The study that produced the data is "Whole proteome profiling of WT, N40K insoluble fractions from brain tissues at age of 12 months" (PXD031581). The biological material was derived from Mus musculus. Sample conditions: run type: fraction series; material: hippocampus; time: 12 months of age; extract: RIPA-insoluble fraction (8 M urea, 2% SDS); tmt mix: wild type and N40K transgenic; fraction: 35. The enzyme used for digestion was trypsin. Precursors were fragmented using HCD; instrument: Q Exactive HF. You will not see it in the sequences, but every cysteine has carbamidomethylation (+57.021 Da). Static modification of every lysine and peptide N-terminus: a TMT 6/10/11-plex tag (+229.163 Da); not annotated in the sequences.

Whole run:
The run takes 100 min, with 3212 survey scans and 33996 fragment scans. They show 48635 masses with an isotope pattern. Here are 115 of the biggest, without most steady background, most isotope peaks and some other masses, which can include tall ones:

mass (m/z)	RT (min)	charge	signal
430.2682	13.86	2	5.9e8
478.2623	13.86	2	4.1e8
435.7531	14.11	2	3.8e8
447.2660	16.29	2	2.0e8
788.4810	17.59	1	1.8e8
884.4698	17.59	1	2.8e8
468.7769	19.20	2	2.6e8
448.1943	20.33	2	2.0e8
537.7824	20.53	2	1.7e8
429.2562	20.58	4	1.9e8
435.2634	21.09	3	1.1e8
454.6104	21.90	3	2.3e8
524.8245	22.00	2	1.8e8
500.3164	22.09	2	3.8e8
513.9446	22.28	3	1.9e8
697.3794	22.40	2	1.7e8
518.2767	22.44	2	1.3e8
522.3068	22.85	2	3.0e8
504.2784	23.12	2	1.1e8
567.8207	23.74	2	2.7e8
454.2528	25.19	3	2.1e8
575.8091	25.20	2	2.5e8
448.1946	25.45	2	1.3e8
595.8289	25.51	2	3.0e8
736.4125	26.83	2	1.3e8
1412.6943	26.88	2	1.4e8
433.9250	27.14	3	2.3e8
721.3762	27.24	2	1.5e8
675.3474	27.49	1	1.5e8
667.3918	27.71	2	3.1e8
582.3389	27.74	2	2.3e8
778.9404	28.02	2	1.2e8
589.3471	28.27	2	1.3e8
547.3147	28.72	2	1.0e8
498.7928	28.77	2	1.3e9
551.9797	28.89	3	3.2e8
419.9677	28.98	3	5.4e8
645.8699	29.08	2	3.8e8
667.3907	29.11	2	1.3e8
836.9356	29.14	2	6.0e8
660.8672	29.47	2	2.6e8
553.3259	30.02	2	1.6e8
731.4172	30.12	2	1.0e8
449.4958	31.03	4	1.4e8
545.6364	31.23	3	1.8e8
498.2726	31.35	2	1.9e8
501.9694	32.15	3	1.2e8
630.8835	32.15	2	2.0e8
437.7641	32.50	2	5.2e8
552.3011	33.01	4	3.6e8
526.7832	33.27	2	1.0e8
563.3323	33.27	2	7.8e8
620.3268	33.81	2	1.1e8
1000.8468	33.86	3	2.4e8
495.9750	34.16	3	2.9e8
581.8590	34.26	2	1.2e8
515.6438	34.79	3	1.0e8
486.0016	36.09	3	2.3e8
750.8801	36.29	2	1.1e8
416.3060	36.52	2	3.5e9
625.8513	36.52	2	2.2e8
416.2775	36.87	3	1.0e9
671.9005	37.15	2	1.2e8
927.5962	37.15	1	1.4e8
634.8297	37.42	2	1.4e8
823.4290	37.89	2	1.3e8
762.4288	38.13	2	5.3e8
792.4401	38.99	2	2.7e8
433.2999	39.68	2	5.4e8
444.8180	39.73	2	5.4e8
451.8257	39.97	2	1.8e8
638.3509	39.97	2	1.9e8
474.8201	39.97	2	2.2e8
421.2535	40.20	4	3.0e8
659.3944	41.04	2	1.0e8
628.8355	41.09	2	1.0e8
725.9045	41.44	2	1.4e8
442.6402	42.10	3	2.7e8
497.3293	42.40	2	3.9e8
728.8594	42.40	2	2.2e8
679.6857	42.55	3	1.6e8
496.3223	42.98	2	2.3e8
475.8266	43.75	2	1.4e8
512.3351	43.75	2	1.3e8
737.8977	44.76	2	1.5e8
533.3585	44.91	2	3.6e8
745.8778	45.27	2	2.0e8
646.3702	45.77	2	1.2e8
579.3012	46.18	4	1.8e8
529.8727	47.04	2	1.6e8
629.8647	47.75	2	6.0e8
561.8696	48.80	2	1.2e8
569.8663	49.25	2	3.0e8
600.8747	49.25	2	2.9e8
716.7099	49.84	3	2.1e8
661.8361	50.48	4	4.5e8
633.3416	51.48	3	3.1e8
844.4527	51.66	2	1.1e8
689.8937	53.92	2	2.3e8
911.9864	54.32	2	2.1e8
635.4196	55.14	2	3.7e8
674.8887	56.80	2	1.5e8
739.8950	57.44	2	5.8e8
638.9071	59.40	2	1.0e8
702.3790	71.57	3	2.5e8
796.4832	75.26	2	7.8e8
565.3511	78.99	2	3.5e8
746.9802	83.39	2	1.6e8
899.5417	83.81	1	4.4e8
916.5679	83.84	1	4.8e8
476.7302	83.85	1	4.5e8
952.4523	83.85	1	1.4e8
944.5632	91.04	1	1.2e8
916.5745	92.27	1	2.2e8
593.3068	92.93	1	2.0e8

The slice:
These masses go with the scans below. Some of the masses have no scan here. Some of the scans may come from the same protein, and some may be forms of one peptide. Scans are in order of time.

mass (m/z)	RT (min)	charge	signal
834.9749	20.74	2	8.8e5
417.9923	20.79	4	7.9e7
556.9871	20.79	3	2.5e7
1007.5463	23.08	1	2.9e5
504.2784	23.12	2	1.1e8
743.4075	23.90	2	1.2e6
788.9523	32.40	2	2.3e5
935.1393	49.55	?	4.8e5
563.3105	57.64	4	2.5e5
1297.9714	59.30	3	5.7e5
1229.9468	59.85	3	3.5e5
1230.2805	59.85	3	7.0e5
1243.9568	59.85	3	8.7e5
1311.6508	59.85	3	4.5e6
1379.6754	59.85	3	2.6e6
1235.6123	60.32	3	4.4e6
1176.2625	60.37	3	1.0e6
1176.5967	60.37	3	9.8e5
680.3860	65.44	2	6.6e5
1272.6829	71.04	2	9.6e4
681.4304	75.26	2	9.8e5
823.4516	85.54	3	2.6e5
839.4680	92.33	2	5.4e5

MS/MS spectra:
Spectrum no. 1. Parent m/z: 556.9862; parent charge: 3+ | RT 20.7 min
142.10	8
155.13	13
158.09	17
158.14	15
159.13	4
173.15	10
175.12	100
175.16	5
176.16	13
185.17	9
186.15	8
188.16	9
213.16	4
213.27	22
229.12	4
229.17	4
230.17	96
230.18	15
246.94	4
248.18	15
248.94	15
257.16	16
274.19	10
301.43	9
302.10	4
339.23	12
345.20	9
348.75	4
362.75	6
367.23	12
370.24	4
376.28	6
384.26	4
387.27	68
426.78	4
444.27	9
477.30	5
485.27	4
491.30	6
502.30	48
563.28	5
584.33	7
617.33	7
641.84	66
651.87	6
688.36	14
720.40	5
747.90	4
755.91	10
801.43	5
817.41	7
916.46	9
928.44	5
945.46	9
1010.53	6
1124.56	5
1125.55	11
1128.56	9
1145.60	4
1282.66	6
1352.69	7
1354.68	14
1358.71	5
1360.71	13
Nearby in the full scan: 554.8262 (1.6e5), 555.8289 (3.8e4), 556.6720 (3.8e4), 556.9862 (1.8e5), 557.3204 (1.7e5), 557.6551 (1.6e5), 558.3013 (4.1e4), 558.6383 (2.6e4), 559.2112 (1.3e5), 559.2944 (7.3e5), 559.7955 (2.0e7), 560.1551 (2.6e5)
Annotation: y1 +R (175.12); y2 +V (274.19); y3 +I (387.27); y4 +D (502.30); y5 +D (617.33); y6 +A (688.36); y7 +E (817.41); y8 +Q (945.46); y9++ +K (651.87); b1 +H (367.23); b2++ +K (362.75); b3++ +Q (426.78); b4++ +E (491.30); b6++ +AD (584.33); b7++ +D (641.84); y1-NH3 (158.09); y2-NH3 (257.16); y3-NH3 (370.24); y4-NH3 (485.27); y8-NH3 (928.44); a1 (339.23); int(IV-CO) (185.17); int(IV) (213.16); int(DI) (229.12); int(ADD) (302.10); whole tag (230.17)
Leading candidate: HKQEADDIVR (0.99)

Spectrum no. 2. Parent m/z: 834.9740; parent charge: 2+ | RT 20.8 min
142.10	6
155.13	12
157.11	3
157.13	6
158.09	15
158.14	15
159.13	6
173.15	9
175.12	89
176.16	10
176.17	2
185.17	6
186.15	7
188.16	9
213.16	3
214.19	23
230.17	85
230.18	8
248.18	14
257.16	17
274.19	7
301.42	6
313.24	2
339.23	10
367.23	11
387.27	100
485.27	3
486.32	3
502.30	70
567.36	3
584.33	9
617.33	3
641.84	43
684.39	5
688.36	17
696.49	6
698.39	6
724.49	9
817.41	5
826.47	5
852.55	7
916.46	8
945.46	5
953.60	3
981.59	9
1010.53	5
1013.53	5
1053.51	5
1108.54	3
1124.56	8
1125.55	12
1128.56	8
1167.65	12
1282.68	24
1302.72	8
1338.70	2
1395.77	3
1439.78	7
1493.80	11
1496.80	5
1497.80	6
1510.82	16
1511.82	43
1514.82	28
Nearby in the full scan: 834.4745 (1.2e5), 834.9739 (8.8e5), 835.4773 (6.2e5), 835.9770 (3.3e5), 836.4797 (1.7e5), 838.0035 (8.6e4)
Same neutral mass as scan 1, in a different charge state and at about the same time. Shared peaks include that scan's y1, y2, y3, y4, y5, y6, y7 and y8.
Annotation: y1 +R (175.12); y2 +V (274.19); y3 +I (387.27); y4 +D (502.30); y5 +D (617.33); y6 +A (688.36); y7 +E (817.41); y8 +Q (945.46); y9 +K (1302.72); b1 +H (367.23); b2 +K (724.49); b3 +Q (852.55); b4 +E (981.59); b6 +AD (1167.65); b6++ (584.33); b7 +D (1282.68); b7++ (641.84); b8 +I (1395.77); b8++ (698.39); y1-H2O (157.11); y1-NH3 (158.09); y2-NH3 (257.16); y4-NH3 (485.27); a1 (339.23); a2 (696.49); a4 (953.60); parent-NH3++ (826.47); int(IV-CO) (185.17); int(IV) (213.16); int(KQ) (486.32); whole tag (230.17)
Leading candidate: HKQEADDIVR (0.99)

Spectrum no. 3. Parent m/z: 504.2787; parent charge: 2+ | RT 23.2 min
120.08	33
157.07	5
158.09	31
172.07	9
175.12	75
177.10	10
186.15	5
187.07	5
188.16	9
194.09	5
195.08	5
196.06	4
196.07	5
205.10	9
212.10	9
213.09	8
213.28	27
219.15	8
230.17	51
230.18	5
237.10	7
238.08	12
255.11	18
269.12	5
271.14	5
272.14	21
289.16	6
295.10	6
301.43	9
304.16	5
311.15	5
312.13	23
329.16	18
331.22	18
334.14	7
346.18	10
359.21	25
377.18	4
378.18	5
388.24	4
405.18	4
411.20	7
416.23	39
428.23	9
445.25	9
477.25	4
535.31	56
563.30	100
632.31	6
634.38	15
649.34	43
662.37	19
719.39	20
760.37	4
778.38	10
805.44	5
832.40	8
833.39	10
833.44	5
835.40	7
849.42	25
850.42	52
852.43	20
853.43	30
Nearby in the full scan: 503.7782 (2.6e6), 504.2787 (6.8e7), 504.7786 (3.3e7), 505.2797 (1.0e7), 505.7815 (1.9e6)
Annotation: y1 +R (175.12); y2 +N (289.16); y3 +G (346.18); y4 +V (445.25); y6 +GF (649.34); b1 +E (359.21); b2 +G (416.23); b3 +F (563.30); b4 +V (662.37); b5 +G (719.39); b6 +N (833.44); y1-NH3 (158.09); y2-NH3 (272.14); y3-NH3 (329.16); y4-NH3 (428.23); y6-NH3 (632.31); a1 (331.22); a2 (388.24); a3 (535.31); a4 (634.38); a6 (805.44); int(GN) (172.07); int(GF-CO) (177.10); int(GF) (205.10); int(VGN) (271.14); int(GFV) (304.16); imm. F (120.08); whole tag (230.17)
Leading candidate: EGFVGNR (0.99)

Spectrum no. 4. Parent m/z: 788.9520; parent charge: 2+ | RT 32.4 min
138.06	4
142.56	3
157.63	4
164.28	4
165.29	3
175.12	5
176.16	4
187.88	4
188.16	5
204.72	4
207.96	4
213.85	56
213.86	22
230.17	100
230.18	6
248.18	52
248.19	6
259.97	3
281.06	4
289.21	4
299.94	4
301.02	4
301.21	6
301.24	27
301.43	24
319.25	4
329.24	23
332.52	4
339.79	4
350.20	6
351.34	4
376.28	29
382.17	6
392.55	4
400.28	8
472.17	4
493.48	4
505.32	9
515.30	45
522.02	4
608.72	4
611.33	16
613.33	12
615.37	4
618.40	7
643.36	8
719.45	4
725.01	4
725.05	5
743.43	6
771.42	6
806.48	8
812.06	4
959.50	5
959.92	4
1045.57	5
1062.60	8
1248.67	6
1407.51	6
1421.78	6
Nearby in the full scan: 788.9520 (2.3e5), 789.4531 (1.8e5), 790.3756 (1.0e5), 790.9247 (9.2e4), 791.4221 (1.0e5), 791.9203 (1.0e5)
Annotation: y1 +K (376.28); y2 +E (505.32); y3 +L (618.40); y4 +T (719.45); y5 +S (806.48); y7 +QQ (1062.60); y9 +AD (1248.67); b1 +V (329.24); b2 +A (400.28); b3 +D (515.30); b4 +Q (643.36); b5 +Q (771.42); b7 +ST (959.50); y7-NH3 (1045.57); a1 (301.24); a4 (615.37); a5 (743.43); whole tag (230.17)
Leading candidate: VADQQSTLEK (0.99)

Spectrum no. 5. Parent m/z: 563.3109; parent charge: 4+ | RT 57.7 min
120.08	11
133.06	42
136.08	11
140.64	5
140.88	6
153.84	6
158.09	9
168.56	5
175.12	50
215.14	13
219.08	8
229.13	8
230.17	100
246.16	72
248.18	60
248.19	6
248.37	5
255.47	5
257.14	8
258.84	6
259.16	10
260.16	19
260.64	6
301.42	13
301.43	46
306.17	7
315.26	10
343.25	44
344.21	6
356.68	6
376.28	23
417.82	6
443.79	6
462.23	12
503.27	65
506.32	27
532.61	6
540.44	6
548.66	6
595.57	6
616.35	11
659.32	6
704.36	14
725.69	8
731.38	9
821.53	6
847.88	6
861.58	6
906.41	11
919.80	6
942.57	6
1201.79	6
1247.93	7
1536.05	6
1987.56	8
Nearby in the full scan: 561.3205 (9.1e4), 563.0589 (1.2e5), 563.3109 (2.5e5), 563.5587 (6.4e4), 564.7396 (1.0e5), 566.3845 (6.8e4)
Annotation: y1 +R (175.12); y2 +A (246.16); y4 +SE (462.23); y6 +LE (704.36); y8 +SD (906.41); b3 +ASD (503.27); b4 +L (616.35); b5 +D (731.38); y1-NH3 (158.09); y2-NH3 (229.13); whole tag (230.17)
Leading candidate: ASDLDRKVSDLESEAR picked at isotope +1 (0.99)

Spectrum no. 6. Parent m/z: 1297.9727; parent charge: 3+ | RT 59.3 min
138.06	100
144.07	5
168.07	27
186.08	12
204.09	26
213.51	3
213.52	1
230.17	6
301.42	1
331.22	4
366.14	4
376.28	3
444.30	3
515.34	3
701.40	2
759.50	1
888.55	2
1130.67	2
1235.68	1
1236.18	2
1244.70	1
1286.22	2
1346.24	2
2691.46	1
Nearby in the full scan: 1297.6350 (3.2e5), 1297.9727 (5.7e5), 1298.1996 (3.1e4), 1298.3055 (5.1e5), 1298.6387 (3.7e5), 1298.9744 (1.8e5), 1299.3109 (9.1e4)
Annotation: none made
Leading candidate: unassigned

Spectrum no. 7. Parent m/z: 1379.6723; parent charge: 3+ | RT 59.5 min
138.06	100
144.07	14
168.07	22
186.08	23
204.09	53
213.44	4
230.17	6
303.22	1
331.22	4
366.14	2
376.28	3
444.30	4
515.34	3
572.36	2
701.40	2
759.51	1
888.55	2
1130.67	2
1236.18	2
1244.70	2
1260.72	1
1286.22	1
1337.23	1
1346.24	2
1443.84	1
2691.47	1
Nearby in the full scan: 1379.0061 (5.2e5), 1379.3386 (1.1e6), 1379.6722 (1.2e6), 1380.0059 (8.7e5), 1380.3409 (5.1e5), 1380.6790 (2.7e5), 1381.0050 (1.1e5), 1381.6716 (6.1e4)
Annotation: none made
Leading candidate: none found

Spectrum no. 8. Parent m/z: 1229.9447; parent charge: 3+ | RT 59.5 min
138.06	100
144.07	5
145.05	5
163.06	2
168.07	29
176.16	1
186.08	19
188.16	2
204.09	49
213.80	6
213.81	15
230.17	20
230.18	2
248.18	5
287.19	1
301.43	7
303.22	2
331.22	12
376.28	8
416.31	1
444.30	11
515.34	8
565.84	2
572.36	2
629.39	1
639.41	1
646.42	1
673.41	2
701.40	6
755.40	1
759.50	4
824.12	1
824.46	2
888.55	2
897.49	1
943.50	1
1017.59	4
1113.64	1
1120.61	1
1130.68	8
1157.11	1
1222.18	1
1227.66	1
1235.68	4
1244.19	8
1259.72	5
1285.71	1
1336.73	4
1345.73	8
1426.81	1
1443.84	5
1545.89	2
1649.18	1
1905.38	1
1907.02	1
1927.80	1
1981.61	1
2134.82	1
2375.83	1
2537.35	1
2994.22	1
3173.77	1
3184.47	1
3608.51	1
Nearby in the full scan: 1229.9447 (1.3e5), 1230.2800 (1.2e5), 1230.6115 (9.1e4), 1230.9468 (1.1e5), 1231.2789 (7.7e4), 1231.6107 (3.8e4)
Annotation: y1 +K (376.28); y3 +NR (646.42); y4 +L (759.50); y5 +E (888.55); y6 +E (1017.59); y7 +I (1130.68); y7++ (565.84); y8 +E (1259.72); y10 +AL (1443.84); b1 +T (331.22); b2 +L (444.30); b3 +A (515.34); b4 +G (572.36); b5 +E (701.40); b7 +NQ (943.50); y3-NH3 (629.39); y7-NH3 (1113.64); y10-NH3 (1426.81); a1 (303.22); a2 (416.31); a5 (673.41); oxonium HexNAc fragment (138.06); oxonium HexNAc fragment (144.07); oxonium HexNAc-2H2O (168.07); oxonium HexNAc-H2O (186.08); oxonium HexNAc (204.09); Y1+++ (897.49); Y0++ (1244.19); Y1++ (1345.73); whole tag (230.17)
Leading candidate: TLAGENQTALEIEELNRK with an N-glycan of about 1200 Da, composition not settled (0.90)

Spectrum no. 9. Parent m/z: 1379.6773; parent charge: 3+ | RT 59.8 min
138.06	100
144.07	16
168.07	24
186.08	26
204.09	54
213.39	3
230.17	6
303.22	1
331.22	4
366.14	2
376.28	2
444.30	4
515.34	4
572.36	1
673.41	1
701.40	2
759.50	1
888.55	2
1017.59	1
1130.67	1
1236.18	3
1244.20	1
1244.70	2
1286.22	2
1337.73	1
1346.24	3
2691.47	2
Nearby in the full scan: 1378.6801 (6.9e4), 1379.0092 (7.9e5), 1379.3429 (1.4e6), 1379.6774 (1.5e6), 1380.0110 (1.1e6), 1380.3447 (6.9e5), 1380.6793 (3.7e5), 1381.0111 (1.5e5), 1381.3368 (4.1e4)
Annotation: none made
Leading candidate: no peptide assigned

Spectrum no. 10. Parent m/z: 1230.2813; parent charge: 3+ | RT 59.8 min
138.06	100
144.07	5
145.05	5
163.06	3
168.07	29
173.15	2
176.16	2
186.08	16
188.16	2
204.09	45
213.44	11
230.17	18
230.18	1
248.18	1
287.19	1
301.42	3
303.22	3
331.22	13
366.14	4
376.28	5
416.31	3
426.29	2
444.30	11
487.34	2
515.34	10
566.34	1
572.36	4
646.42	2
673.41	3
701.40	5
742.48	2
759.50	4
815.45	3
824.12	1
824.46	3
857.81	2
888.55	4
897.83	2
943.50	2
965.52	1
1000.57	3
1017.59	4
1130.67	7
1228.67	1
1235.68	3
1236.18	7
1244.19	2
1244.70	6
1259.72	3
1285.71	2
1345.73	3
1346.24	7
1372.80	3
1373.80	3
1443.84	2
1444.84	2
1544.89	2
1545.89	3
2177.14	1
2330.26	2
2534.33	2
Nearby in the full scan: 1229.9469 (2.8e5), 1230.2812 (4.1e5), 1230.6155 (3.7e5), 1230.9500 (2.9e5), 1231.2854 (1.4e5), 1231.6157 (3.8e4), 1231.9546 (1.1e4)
Annotation: y1 +K (376.28); y3 +NR (646.42); y4 +L (759.50); y5 +E (888.55); y6 +E (1017.59); y7 +I (1130.67); y8 +E (1259.72); y9 +L (1372.80); y10 +A (1443.84); y11 +T (1544.89); b1 +T (331.22); b2 +L (444.30); b3 +A (515.34); b4 +G (572.36); b5 +E (701.40); b6 +N (815.45); b7 +Q (943.50); b10 +TAL (1228.67); y4-NH3 (742.48); y6-NH3 (1000.57); b2-H2O (426.29); a1 (303.22); a2 (416.31); a3 (487.34); a5 (673.41); oxonium HexNAc fragment (138.06); oxonium HexNAc fragment (144.07); oxonium HexNAc-2H2O (168.07); oxonium HexNAc-H2O (186.08); oxonium HexNAc (204.09); oxonium HexHexNAc (366.14); Y0++ (1244.19); Y1++ (1345.73); whole tag (230.17); Y1++ M+1 (1346.24); y9 M+1 (1373.80); y10 M+1 (1444.84); y11 M+1 (1545.89)
Leading candidate: TLAGENQTALEIEELNRK, glycosylated (about 1200 Da of glycan, composition uncertain), taking the precursor as the M+1 isotope peak (0.90)

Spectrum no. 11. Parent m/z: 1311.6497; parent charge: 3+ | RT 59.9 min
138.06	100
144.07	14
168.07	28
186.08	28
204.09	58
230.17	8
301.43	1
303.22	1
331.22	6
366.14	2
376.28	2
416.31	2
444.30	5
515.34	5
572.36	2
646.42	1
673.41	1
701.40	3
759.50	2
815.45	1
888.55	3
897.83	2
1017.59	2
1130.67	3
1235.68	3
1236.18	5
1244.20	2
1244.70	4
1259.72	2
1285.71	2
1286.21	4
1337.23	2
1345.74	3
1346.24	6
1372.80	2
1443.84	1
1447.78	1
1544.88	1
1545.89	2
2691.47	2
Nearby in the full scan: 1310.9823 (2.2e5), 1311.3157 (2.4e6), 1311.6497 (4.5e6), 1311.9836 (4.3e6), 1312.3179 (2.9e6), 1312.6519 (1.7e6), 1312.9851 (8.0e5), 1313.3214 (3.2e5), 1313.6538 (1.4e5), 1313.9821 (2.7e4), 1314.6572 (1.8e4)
Annotation: y1 +K (376.28); y3 +NR (646.42); y4 +L (759.50); y5 +E (888.55); y6 +E (1017.59); y7 +I (1130.67); y8 +E (1259.72); y9 +L (1372.80); y10 +A (1443.84); y11 +T (1544.88); b1 +T (331.22); b2 +L (444.30); b3 +A (515.34); b4 +G (572.36); b5 +E (701.40); b6 +N (815.45); a1 (303.22); a2 (416.31); a5 (673.41); oxonium HexNAc fragment (138.06); oxonium HexNAc fragment (144.07); oxonium HexNAc-2H2O (168.07); oxonium HexNAc-H2O (186.08); oxonium HexNAc (204.09); oxonium HexHexNAc (366.14); Y0++ (1244.20); Y1++ (1345.74); whole tag (230.17); Y0++ M+1 (1244.70); Y1++ M+1 (1346.24); y11 M+1 (1545.89)
Leading candidate: TLAGENQTALEIEELNRK plus an N-glycan near 1445 Da; its composition is open, taking the precursor as the M+1 isotope peak (0.90)

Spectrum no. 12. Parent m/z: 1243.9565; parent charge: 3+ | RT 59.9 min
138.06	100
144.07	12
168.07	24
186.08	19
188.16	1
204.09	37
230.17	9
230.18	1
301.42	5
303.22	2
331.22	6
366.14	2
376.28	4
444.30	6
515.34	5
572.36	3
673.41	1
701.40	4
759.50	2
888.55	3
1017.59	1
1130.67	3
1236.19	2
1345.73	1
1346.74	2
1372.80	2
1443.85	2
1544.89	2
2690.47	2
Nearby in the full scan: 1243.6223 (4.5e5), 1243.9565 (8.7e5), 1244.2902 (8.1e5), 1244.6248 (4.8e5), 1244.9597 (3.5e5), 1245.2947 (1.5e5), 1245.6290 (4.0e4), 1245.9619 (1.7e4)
Annotation: none made
Leading candidate: unknown

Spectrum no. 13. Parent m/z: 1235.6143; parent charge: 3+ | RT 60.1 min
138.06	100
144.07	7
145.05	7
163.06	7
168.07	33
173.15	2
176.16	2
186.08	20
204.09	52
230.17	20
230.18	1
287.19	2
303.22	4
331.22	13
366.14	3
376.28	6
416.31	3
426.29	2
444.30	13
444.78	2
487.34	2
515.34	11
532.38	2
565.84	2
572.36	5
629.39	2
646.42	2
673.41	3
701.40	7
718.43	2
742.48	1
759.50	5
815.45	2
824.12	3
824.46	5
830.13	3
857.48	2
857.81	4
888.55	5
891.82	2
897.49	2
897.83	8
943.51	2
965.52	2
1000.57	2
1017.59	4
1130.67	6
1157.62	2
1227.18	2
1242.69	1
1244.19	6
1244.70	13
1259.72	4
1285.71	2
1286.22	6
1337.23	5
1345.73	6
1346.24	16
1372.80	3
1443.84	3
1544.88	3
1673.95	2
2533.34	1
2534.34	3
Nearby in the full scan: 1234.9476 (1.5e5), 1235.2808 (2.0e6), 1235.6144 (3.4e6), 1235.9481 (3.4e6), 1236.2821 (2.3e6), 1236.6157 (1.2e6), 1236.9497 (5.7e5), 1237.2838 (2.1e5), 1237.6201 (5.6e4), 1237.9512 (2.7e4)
Annotation: y1 +K (376.28); y2 +R (532.38); y3 +N (646.42); y4 +L (759.50); y5 +E (888.55); y5++ (444.78); y6 +E (1017.59); y7 +I (1130.67); y7++ (565.84); y8 +E (1259.72); y9 +L (1372.80); y10 +A (1443.84); y11 +T (1544.88); b1 +T (331.22); b2 +L (444.30); b3 +A (515.34); b4 +G (572.36); b5 +E (701.40); b6 +N (815.45); b7 +Q (943.51); y3-NH3 (629.39); y4-NH3 (742.48); y6-NH3 (1000.57); y8-NH3 (1242.69); b2-H2O (426.29); a1 (303.22); a2 (416.31); a3 (487.34); a5 (673.41); oxonium HexNAc fragment (138.06); oxonium HexNAc fragment (144.07); oxonium HexNAc-2H2O (168.07); oxonium HexNAc-H2O (186.08); oxonium HexNAc (204.09); oxonium HexHexNAc (366.14); Y1+++ (897.49); Y0++ (1244.19); Y1++ (1345.73); whole tag (230.17); Y1+++ M+1 (897.83); Y0++ M+1 (1244.70); Y1++ M+1 (1346.24)
Leading candidate: TLAGEN(HexNAc2Hex5)QTALEIEELNRK picked at isotope +1 (0.90)

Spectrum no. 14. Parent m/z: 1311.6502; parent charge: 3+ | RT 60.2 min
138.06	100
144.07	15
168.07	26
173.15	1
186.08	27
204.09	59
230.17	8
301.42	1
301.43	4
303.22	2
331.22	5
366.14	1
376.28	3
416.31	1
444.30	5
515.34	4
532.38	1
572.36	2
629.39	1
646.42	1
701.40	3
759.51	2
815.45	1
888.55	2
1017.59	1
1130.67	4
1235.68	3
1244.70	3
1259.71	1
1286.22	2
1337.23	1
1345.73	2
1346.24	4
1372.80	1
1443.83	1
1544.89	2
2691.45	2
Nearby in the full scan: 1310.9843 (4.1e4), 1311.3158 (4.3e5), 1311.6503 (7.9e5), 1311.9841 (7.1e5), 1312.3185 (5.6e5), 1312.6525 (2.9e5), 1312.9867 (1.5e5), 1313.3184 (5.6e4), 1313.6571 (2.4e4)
Annotation: none made
Leading candidate: no reliable match

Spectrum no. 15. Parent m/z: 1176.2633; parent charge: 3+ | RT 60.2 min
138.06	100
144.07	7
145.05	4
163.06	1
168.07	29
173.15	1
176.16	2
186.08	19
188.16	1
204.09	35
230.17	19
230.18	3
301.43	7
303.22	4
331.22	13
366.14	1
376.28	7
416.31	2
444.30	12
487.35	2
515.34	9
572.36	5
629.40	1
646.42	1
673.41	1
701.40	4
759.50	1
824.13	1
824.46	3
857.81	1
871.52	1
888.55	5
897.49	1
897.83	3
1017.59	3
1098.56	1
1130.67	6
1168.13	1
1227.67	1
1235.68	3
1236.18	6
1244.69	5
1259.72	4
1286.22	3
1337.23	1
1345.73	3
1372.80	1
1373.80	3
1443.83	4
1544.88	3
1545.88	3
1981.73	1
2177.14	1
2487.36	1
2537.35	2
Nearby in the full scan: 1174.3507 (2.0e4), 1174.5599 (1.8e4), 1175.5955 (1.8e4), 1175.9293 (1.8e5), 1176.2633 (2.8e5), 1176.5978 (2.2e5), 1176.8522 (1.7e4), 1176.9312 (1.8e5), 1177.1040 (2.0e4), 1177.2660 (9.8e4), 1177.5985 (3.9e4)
Annotation: y1 +K (376.28); y3 +NR (646.42); y4 +L (759.50); y5 +E (888.55); y6 +E (1017.59); y7 +I (1130.67); y8 +E (1259.72); y9 +L (1372.80); y10 +A (1443.83); y11 +T (1544.88); b1 +T (331.22); b2 +L (444.30); b3 +A (515.34); b4 +G (572.36); b5 +E (701.40); y3-NH3 (629.40); y5-NH3 (871.52); b9-NH3 (1098.56); a1 (303.22); a2 (416.31); a3 (487.35); a5 (673.41); oxonium HexNAc fragment (138.06); oxonium HexNAc fragment (144.07); oxonium HexNAc-2H2O (168.07); oxonium HexNAc-H2O (186.08); oxonium HexNAc (204.09); oxonium HexHexNAc (366.14); Y1+++ (897.49); Y1++ (1345.73); Y0 (2487.36); whole tag (230.17); Y1+++ M+1 (897.83); y11 M+1 (1545.88)
Leading candidate: TLAGENQTALEIEELNRK plus an N-glycan near 1038 Da; its composition is open, taking the precursor as the M+1 isotope peak (0.90)

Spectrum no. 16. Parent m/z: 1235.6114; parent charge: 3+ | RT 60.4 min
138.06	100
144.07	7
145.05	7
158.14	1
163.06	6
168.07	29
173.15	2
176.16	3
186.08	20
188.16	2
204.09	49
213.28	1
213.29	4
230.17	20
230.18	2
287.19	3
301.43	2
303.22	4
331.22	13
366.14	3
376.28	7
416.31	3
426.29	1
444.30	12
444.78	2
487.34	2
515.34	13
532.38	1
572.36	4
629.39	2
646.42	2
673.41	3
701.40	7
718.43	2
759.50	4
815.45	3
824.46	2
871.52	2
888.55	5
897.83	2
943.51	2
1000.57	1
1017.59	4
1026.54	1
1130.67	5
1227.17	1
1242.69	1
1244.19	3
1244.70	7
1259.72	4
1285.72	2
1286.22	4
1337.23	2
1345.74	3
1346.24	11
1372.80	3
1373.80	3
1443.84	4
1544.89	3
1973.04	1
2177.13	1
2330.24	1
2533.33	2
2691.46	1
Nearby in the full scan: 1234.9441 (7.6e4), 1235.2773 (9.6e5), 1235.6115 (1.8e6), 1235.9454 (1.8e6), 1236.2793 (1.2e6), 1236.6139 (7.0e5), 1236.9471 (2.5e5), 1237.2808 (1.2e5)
Annotation: y1 +K (376.28); y2 +R (532.38); y3 +N (646.42); y4 +L (759.50); y5 +E (888.55); y5++ (444.78); y6 +E (1017.59); y7 +I (1130.67); y8 +E (1259.72); y9 +L (1372.80); y10 +A (1443.84); y11 +T (1544.89); y15 (1973.04); b1 +T (331.22); b2 +L (444.30); b3 +A (515.34); b4 +G (572.36); b5 +E (701.40); b6 +N (815.45); b7 +Q (943.51); y3-NH3 (629.39); y5-NH3 (871.52); y6-NH3 (1000.57); y8-NH3 (1242.69); b2-H2O (426.29); b8-H2O (1026.54); a1 (303.22); a2 (416.31); a3 (487.34); a5 (673.41); oxonium HexNAc fragment (138.06); oxonium HexNAc fragment (144.07); oxonium HexNAc-2H2O (168.07); oxonium HexNAc-H2O (186.08); oxonium HexNAc (204.09); oxonium HexHexNAc (366.14); Y0++ (1244.19); Y1++ (1345.74); whole tag (230.17); Y0++ M+1 (1244.70); Y1++ M+1 (1346.24); y9 M+1 (1373.80)
Leading candidate: TLAGEN(HexNAc2Hex5)QTALEIEELNRK picked at isotope +1 (0.90)

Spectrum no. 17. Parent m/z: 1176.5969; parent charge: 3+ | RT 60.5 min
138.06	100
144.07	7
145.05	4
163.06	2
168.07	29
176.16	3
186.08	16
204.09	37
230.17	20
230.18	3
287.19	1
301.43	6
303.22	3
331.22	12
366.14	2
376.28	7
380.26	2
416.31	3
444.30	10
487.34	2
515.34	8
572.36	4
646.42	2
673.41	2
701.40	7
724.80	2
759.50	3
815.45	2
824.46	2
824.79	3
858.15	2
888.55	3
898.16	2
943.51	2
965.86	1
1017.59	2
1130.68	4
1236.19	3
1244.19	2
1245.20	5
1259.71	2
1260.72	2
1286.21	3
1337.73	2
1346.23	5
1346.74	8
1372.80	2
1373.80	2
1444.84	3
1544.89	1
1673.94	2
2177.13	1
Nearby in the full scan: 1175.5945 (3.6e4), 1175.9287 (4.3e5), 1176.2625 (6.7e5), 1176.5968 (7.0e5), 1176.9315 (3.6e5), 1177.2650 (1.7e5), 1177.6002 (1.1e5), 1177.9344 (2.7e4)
Annotation: none made
Leading candidate: not identified

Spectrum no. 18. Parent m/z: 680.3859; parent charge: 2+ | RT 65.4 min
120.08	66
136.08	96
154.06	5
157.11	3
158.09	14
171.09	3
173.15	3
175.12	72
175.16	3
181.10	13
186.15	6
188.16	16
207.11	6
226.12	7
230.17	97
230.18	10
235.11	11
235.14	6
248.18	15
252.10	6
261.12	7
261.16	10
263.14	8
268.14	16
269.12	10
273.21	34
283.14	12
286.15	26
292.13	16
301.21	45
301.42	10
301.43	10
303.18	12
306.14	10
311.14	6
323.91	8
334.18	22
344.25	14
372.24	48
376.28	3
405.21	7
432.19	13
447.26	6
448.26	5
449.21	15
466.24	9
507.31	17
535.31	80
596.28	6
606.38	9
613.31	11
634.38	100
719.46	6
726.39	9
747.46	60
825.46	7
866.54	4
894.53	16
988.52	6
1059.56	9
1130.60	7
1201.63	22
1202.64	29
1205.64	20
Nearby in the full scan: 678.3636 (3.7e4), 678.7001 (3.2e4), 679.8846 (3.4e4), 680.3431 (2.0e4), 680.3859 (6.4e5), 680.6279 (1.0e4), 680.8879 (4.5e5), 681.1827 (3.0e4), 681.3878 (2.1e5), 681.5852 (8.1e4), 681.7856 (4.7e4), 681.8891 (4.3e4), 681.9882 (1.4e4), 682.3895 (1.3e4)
Annotation: y1 +R (175.12); y2 +Q (303.18); y3 +Y (466.24); y4 +F (613.31); y5 +L (726.39); y6 +V (825.46); y7 +Y (988.52); y8 +A (1059.56); b1 +A (301.21); b2 +A (372.24); b3 +Y (535.31); b4 +V (634.38); b5 +L (747.46); b6 +F (894.53); y1-H2O (157.11); y1-NH3 (158.09); y2-NH3 (286.15); y3-NH3 (449.21); y4-NH3 (596.28); a1 (273.21); a2 (344.25); a3 (507.31); a4 (606.38); a5 (719.46); a6 (866.54); int(AY-CO) (207.11); int(AY) (235.11); int(YV-CO) (235.14); int(LF) (261.16); int(YV) (263.14); int(FY-CO) (283.14); int(YQ) (292.13); int(FY) (311.14); int(AYV) (334.18); int(AYVL) (447.26); imm. F (120.08); imm. Y (136.08); whole tag (230.17)
Leading candidate: AAYVLFYQR (0.99)

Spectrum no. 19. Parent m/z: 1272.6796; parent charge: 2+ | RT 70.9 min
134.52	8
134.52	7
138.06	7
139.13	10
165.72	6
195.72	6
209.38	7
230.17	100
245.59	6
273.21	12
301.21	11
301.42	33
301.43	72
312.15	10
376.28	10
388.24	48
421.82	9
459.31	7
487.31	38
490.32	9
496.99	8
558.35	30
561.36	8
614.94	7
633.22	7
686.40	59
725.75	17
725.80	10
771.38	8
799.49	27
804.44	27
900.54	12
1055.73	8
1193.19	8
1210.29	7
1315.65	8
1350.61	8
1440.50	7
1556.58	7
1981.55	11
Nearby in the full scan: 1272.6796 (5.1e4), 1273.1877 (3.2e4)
Annotation: y1 +K (376.28); y2 +N (490.32); y3 +A (561.36); y5 +NE (804.44); b1 +A (301.21); b2 +S (388.24); b3 +V (487.31); b4 +A (558.35); b5 +Q (686.40); b6 +L (799.49); b7 +T (900.54); a1 (273.21); a3 (459.31); int(PVD) (312.15); whole tag (230.17)
Leading candidate: ASVAQLTPVDSEALENEANK (0.99)

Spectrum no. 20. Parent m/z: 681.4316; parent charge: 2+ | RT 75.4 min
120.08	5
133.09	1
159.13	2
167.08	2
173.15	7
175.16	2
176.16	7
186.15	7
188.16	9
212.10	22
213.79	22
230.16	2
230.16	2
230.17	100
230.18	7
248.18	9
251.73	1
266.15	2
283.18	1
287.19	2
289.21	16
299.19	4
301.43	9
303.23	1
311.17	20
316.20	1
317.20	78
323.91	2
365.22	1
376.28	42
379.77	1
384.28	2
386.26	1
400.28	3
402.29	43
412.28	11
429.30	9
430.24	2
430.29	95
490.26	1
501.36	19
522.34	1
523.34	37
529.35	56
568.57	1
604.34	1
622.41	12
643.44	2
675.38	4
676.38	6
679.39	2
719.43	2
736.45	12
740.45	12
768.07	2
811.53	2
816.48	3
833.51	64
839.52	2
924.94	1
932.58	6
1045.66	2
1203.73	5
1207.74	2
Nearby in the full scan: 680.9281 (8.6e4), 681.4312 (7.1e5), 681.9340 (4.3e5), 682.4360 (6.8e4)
Annotation: y1 +K (376.28); y2 +F (523.34); y3 +V (622.41); y4 +N (736.45); y5 +P (833.51); y6 +V (932.58); y7 +I (1045.66); b1 +S (317.20); b2 +I (430.29); b3 +V (529.35); b5 +PN (740.45); b6 +V (839.52); y4-NH3 (719.43); y5-NH3 (816.48); b2-H2O (412.28); a1 (289.21); a2 (402.29); a3 (501.36); a6 (811.53); int(PN) (212.10); int(VPN) (311.17); imm. F (120.08); whole tag (230.17)
Leading candidate: SIVPNVFK (0.99)

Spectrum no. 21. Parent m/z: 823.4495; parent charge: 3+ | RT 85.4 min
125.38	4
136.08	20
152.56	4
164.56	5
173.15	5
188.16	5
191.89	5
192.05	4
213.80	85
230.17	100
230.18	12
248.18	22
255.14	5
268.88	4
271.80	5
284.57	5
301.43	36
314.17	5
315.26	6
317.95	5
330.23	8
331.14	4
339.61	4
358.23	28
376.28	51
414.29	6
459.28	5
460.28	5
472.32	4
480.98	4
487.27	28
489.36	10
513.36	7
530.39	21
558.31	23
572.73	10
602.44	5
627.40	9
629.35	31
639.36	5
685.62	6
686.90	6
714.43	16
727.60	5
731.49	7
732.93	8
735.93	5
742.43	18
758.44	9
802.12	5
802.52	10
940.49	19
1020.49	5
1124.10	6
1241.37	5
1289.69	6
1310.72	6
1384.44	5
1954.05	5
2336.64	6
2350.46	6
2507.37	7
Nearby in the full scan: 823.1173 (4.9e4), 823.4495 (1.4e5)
Annotation: y1 +K (376.28); y2 +I (489.36); y3 +I (602.44); y4 +E (731.49); y5 +A (802.52); b1 +Q (358.23); b2 +E (487.27); b3 +A (558.31); b4 +A (629.35); b5 +I (742.43); b7-CH4SO (940.49); a1 (330.23); a2 (459.28); a5 (714.43); int(IAE) (314.17); imm. Y (136.08); whole tag (230.17)
Leading candidate: QEAAIM(ox)DYNRDIAEIIK picked at isotope +1 (0.95) or QEAAIM(ox)DYN(deam)RDIAEIIK (0.05)
The 1 Da shift has two readings: isotope or deamidation.

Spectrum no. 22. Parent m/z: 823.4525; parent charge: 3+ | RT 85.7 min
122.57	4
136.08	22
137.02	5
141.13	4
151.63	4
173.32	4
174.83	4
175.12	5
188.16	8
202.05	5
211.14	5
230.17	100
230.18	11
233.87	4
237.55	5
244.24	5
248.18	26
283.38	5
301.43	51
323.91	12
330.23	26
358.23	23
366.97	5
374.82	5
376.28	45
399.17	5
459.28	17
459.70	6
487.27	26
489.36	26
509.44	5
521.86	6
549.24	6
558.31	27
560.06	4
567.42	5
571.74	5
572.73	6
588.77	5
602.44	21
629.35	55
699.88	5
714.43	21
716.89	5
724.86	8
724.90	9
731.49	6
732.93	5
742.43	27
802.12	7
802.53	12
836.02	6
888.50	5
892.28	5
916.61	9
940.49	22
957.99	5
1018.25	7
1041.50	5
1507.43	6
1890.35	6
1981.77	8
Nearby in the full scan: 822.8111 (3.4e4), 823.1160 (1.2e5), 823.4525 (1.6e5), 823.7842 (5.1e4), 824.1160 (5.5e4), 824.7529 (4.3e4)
Annotation: y1 +K (376.28); y2 +I (489.36); y3 +I (602.44); y4 +E (731.49); y5 +A (802.53); b1 +Q (358.23); b2 +E (487.27); b3 +A (558.31); b4 +A (629.35); b5 +I (742.43); b7-CH4SO (940.49); a1 (330.23); a2 (459.28); a5 (714.43); int(DYNR) (549.24); imm. Y (136.08); whole tag (230.17)
Leading candidate: QEAAIM(ox)DYNRDIAEIIK picked at isotope +1 (0.95)

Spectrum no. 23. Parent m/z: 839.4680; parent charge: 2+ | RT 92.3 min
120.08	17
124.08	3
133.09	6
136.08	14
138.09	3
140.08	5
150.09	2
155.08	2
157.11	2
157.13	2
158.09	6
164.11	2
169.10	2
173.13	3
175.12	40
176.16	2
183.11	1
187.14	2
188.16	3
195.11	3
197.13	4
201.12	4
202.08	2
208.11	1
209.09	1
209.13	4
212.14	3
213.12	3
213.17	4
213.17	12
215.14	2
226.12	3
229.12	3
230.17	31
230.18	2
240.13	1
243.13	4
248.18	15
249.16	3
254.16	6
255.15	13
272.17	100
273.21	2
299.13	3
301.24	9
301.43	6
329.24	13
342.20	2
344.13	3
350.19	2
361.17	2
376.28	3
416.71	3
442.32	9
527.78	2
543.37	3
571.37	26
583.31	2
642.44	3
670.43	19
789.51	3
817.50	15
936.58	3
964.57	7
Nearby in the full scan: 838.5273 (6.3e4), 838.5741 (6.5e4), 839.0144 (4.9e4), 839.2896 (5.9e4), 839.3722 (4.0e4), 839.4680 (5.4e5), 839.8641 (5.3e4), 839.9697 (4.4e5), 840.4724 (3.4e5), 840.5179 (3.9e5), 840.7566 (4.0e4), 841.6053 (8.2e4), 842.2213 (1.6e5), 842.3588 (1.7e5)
Annotation: y1 +R (175.12); y2 +P (272.17); b1 +V (329.24); b2 +L (442.32); b3 +E (571.37); b4 +V (670.43); b5 +F (817.50); b6 +F (964.57); y1-H2O (157.11); y1-NH3 (158.09); y2-H2O (254.16); y2-NH3 (255.15); a1 (301.24); a3 (543.37); a4 (642.44); a5 (789.51); a6 (936.58); int(VP) (197.13); int(EV-CO) (201.12); int(LE-CO) (215.14); int(EV) (229.12); int(LE) (243.13); int(LEV) (342.20); int(PMD) (344.13); imm. F (120.08); whole tag (230.17)
Leading candidate: VLEVFFVPMDPR (0.99)

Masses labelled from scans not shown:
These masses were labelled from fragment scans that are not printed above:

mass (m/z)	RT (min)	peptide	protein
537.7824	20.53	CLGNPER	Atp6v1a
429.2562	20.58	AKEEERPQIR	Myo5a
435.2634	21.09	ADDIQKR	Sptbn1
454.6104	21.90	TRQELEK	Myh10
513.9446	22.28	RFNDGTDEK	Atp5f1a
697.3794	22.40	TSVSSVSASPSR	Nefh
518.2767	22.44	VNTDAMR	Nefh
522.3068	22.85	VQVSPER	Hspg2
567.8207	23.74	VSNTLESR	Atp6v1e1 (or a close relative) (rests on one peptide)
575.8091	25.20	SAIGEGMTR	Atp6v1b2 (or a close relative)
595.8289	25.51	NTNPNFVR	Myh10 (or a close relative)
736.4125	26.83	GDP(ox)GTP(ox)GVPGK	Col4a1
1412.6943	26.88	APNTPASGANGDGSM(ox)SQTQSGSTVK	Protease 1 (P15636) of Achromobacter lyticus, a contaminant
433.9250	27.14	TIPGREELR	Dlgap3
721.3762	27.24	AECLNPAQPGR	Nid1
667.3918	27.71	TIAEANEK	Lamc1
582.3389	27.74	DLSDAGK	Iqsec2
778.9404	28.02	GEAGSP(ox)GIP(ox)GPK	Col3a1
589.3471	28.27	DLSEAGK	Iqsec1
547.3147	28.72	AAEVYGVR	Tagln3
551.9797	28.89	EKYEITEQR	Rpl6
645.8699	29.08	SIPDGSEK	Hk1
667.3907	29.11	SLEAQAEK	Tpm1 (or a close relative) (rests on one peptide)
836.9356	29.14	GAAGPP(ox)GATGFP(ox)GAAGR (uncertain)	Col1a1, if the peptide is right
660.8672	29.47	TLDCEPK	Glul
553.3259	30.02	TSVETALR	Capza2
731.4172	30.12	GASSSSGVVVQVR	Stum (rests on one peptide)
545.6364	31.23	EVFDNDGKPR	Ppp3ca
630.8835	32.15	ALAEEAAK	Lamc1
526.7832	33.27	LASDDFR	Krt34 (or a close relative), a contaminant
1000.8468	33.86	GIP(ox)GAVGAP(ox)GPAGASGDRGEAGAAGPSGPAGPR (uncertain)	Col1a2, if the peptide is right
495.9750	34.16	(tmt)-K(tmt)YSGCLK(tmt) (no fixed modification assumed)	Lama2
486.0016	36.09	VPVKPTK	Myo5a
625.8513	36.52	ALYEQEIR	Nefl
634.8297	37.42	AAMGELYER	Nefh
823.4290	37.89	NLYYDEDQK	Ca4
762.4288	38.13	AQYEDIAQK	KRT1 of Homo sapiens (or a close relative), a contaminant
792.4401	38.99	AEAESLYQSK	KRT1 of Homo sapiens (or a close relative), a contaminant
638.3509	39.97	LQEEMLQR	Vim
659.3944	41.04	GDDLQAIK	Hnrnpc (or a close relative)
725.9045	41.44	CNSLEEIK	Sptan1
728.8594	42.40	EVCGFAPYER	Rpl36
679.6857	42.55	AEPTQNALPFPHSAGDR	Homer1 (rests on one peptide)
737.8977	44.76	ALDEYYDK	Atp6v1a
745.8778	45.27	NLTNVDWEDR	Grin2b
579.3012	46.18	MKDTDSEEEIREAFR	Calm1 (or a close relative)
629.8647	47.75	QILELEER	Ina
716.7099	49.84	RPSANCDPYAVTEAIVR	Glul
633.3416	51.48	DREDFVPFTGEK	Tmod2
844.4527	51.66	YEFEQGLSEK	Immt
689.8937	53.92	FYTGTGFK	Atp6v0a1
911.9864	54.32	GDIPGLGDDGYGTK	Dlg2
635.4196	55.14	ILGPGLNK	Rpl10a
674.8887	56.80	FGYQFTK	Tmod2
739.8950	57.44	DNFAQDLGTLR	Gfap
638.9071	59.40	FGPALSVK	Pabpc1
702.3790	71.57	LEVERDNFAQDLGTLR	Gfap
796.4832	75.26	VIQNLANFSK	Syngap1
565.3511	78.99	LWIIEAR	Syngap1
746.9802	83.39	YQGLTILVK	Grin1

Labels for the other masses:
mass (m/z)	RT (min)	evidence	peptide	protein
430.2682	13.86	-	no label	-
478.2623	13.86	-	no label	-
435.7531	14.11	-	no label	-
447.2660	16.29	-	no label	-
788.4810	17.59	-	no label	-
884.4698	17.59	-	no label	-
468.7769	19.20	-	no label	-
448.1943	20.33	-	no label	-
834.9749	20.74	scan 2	HKQEADDIVR	Lamc1
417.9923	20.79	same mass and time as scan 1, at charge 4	HKQEADDIVR	Lamc1
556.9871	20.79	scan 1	HKQEADDIVR	Lamc1
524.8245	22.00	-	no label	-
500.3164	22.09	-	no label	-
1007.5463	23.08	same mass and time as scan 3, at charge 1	EGFVGNR	Lamc1
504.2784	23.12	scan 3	EGFVGNR	Lamc1
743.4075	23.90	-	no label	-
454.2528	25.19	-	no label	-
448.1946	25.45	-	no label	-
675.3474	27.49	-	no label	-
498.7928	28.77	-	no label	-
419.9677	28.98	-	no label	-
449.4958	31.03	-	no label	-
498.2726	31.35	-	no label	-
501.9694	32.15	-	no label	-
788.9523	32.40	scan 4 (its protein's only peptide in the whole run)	VADQQSTLEK	Dgcr6 (rests on one peptide)
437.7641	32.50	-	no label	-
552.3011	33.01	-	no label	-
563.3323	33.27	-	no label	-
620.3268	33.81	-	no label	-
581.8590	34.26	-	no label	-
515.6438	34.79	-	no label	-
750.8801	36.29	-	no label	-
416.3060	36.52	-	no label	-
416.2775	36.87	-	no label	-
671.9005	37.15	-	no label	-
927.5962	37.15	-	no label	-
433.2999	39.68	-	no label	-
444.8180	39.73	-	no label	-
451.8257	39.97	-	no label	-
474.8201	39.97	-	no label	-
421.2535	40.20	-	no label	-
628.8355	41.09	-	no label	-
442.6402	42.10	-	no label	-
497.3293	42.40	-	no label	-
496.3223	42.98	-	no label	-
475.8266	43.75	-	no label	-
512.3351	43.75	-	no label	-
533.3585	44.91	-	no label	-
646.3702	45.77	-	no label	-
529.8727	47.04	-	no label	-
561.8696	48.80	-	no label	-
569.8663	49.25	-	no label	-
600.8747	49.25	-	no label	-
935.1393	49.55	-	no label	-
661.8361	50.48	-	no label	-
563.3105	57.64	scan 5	ASDLDRKVSDLESEAR picked at isotope +1	Lamc1
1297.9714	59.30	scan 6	no label	-
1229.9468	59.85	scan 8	TLAGENQTALEIEELNRK plus an N-glycan near 1200 Da; its composition is open	Lamc1
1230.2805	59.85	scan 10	TLAGENQTALEIEELNRK plus an N-glycan near 1200 Da; its composition is open, taking the precursor as the M+1 isotope peak	Lamc1
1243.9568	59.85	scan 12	no label	-
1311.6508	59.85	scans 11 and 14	TLAGENQTALEIEELNRK carrying about 1445 Da of N-glycan of unsettled composition, taking the precursor as the M+1 isotope peak	Lamc1
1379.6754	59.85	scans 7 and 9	no label	-
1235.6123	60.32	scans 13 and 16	TLAGEN(HexNAc2Hex5)QTALEIEELNRK picked at isotope +1	Lamc1
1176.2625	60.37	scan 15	TLAGENQTALEIEELNRK carrying about 1038 Da of N-glycan of unsettled composition, taking the precursor as the M+1 isotope peak	Lamc1
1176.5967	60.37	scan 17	no label	-
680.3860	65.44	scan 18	AAYVLFYQR	Usp11 (or a close relative)
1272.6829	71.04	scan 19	ASVAQLTPVDSEALENEANK	Lamc1
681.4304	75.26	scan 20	SIVPNVFK	Usp11
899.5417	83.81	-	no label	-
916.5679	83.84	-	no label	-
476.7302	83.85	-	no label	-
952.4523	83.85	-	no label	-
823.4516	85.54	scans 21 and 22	QEAAIM(ox)DYNRDIAEIIK picked at isotope +1	Lamc1
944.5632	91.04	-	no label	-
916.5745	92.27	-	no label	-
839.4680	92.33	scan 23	VLEVFFVPMDPR	Usp11
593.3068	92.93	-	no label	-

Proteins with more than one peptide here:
- Scans 1, 2, 3, 5, 8, 10, 11, 13, 15, 16, 19, 21 and 22: 6 peptides of Laminin subunit gamma-1 (Lamc1, P02468). These scans cover residues 1003-1009, 1188-1197, 1216-1233, 1267-1286, 1549-1564 and 1566-1582 of its 1607 residues.
- Scans 18, 20 and 23: 3 peptides of Ubiquitin carboxyl-terminal hydrolase 11 (Usp11, Q99K46). These scans cover residues 324-331, 443-454 and 880-888 of its 921 residues. 1 of the peptides could also come from a close relative.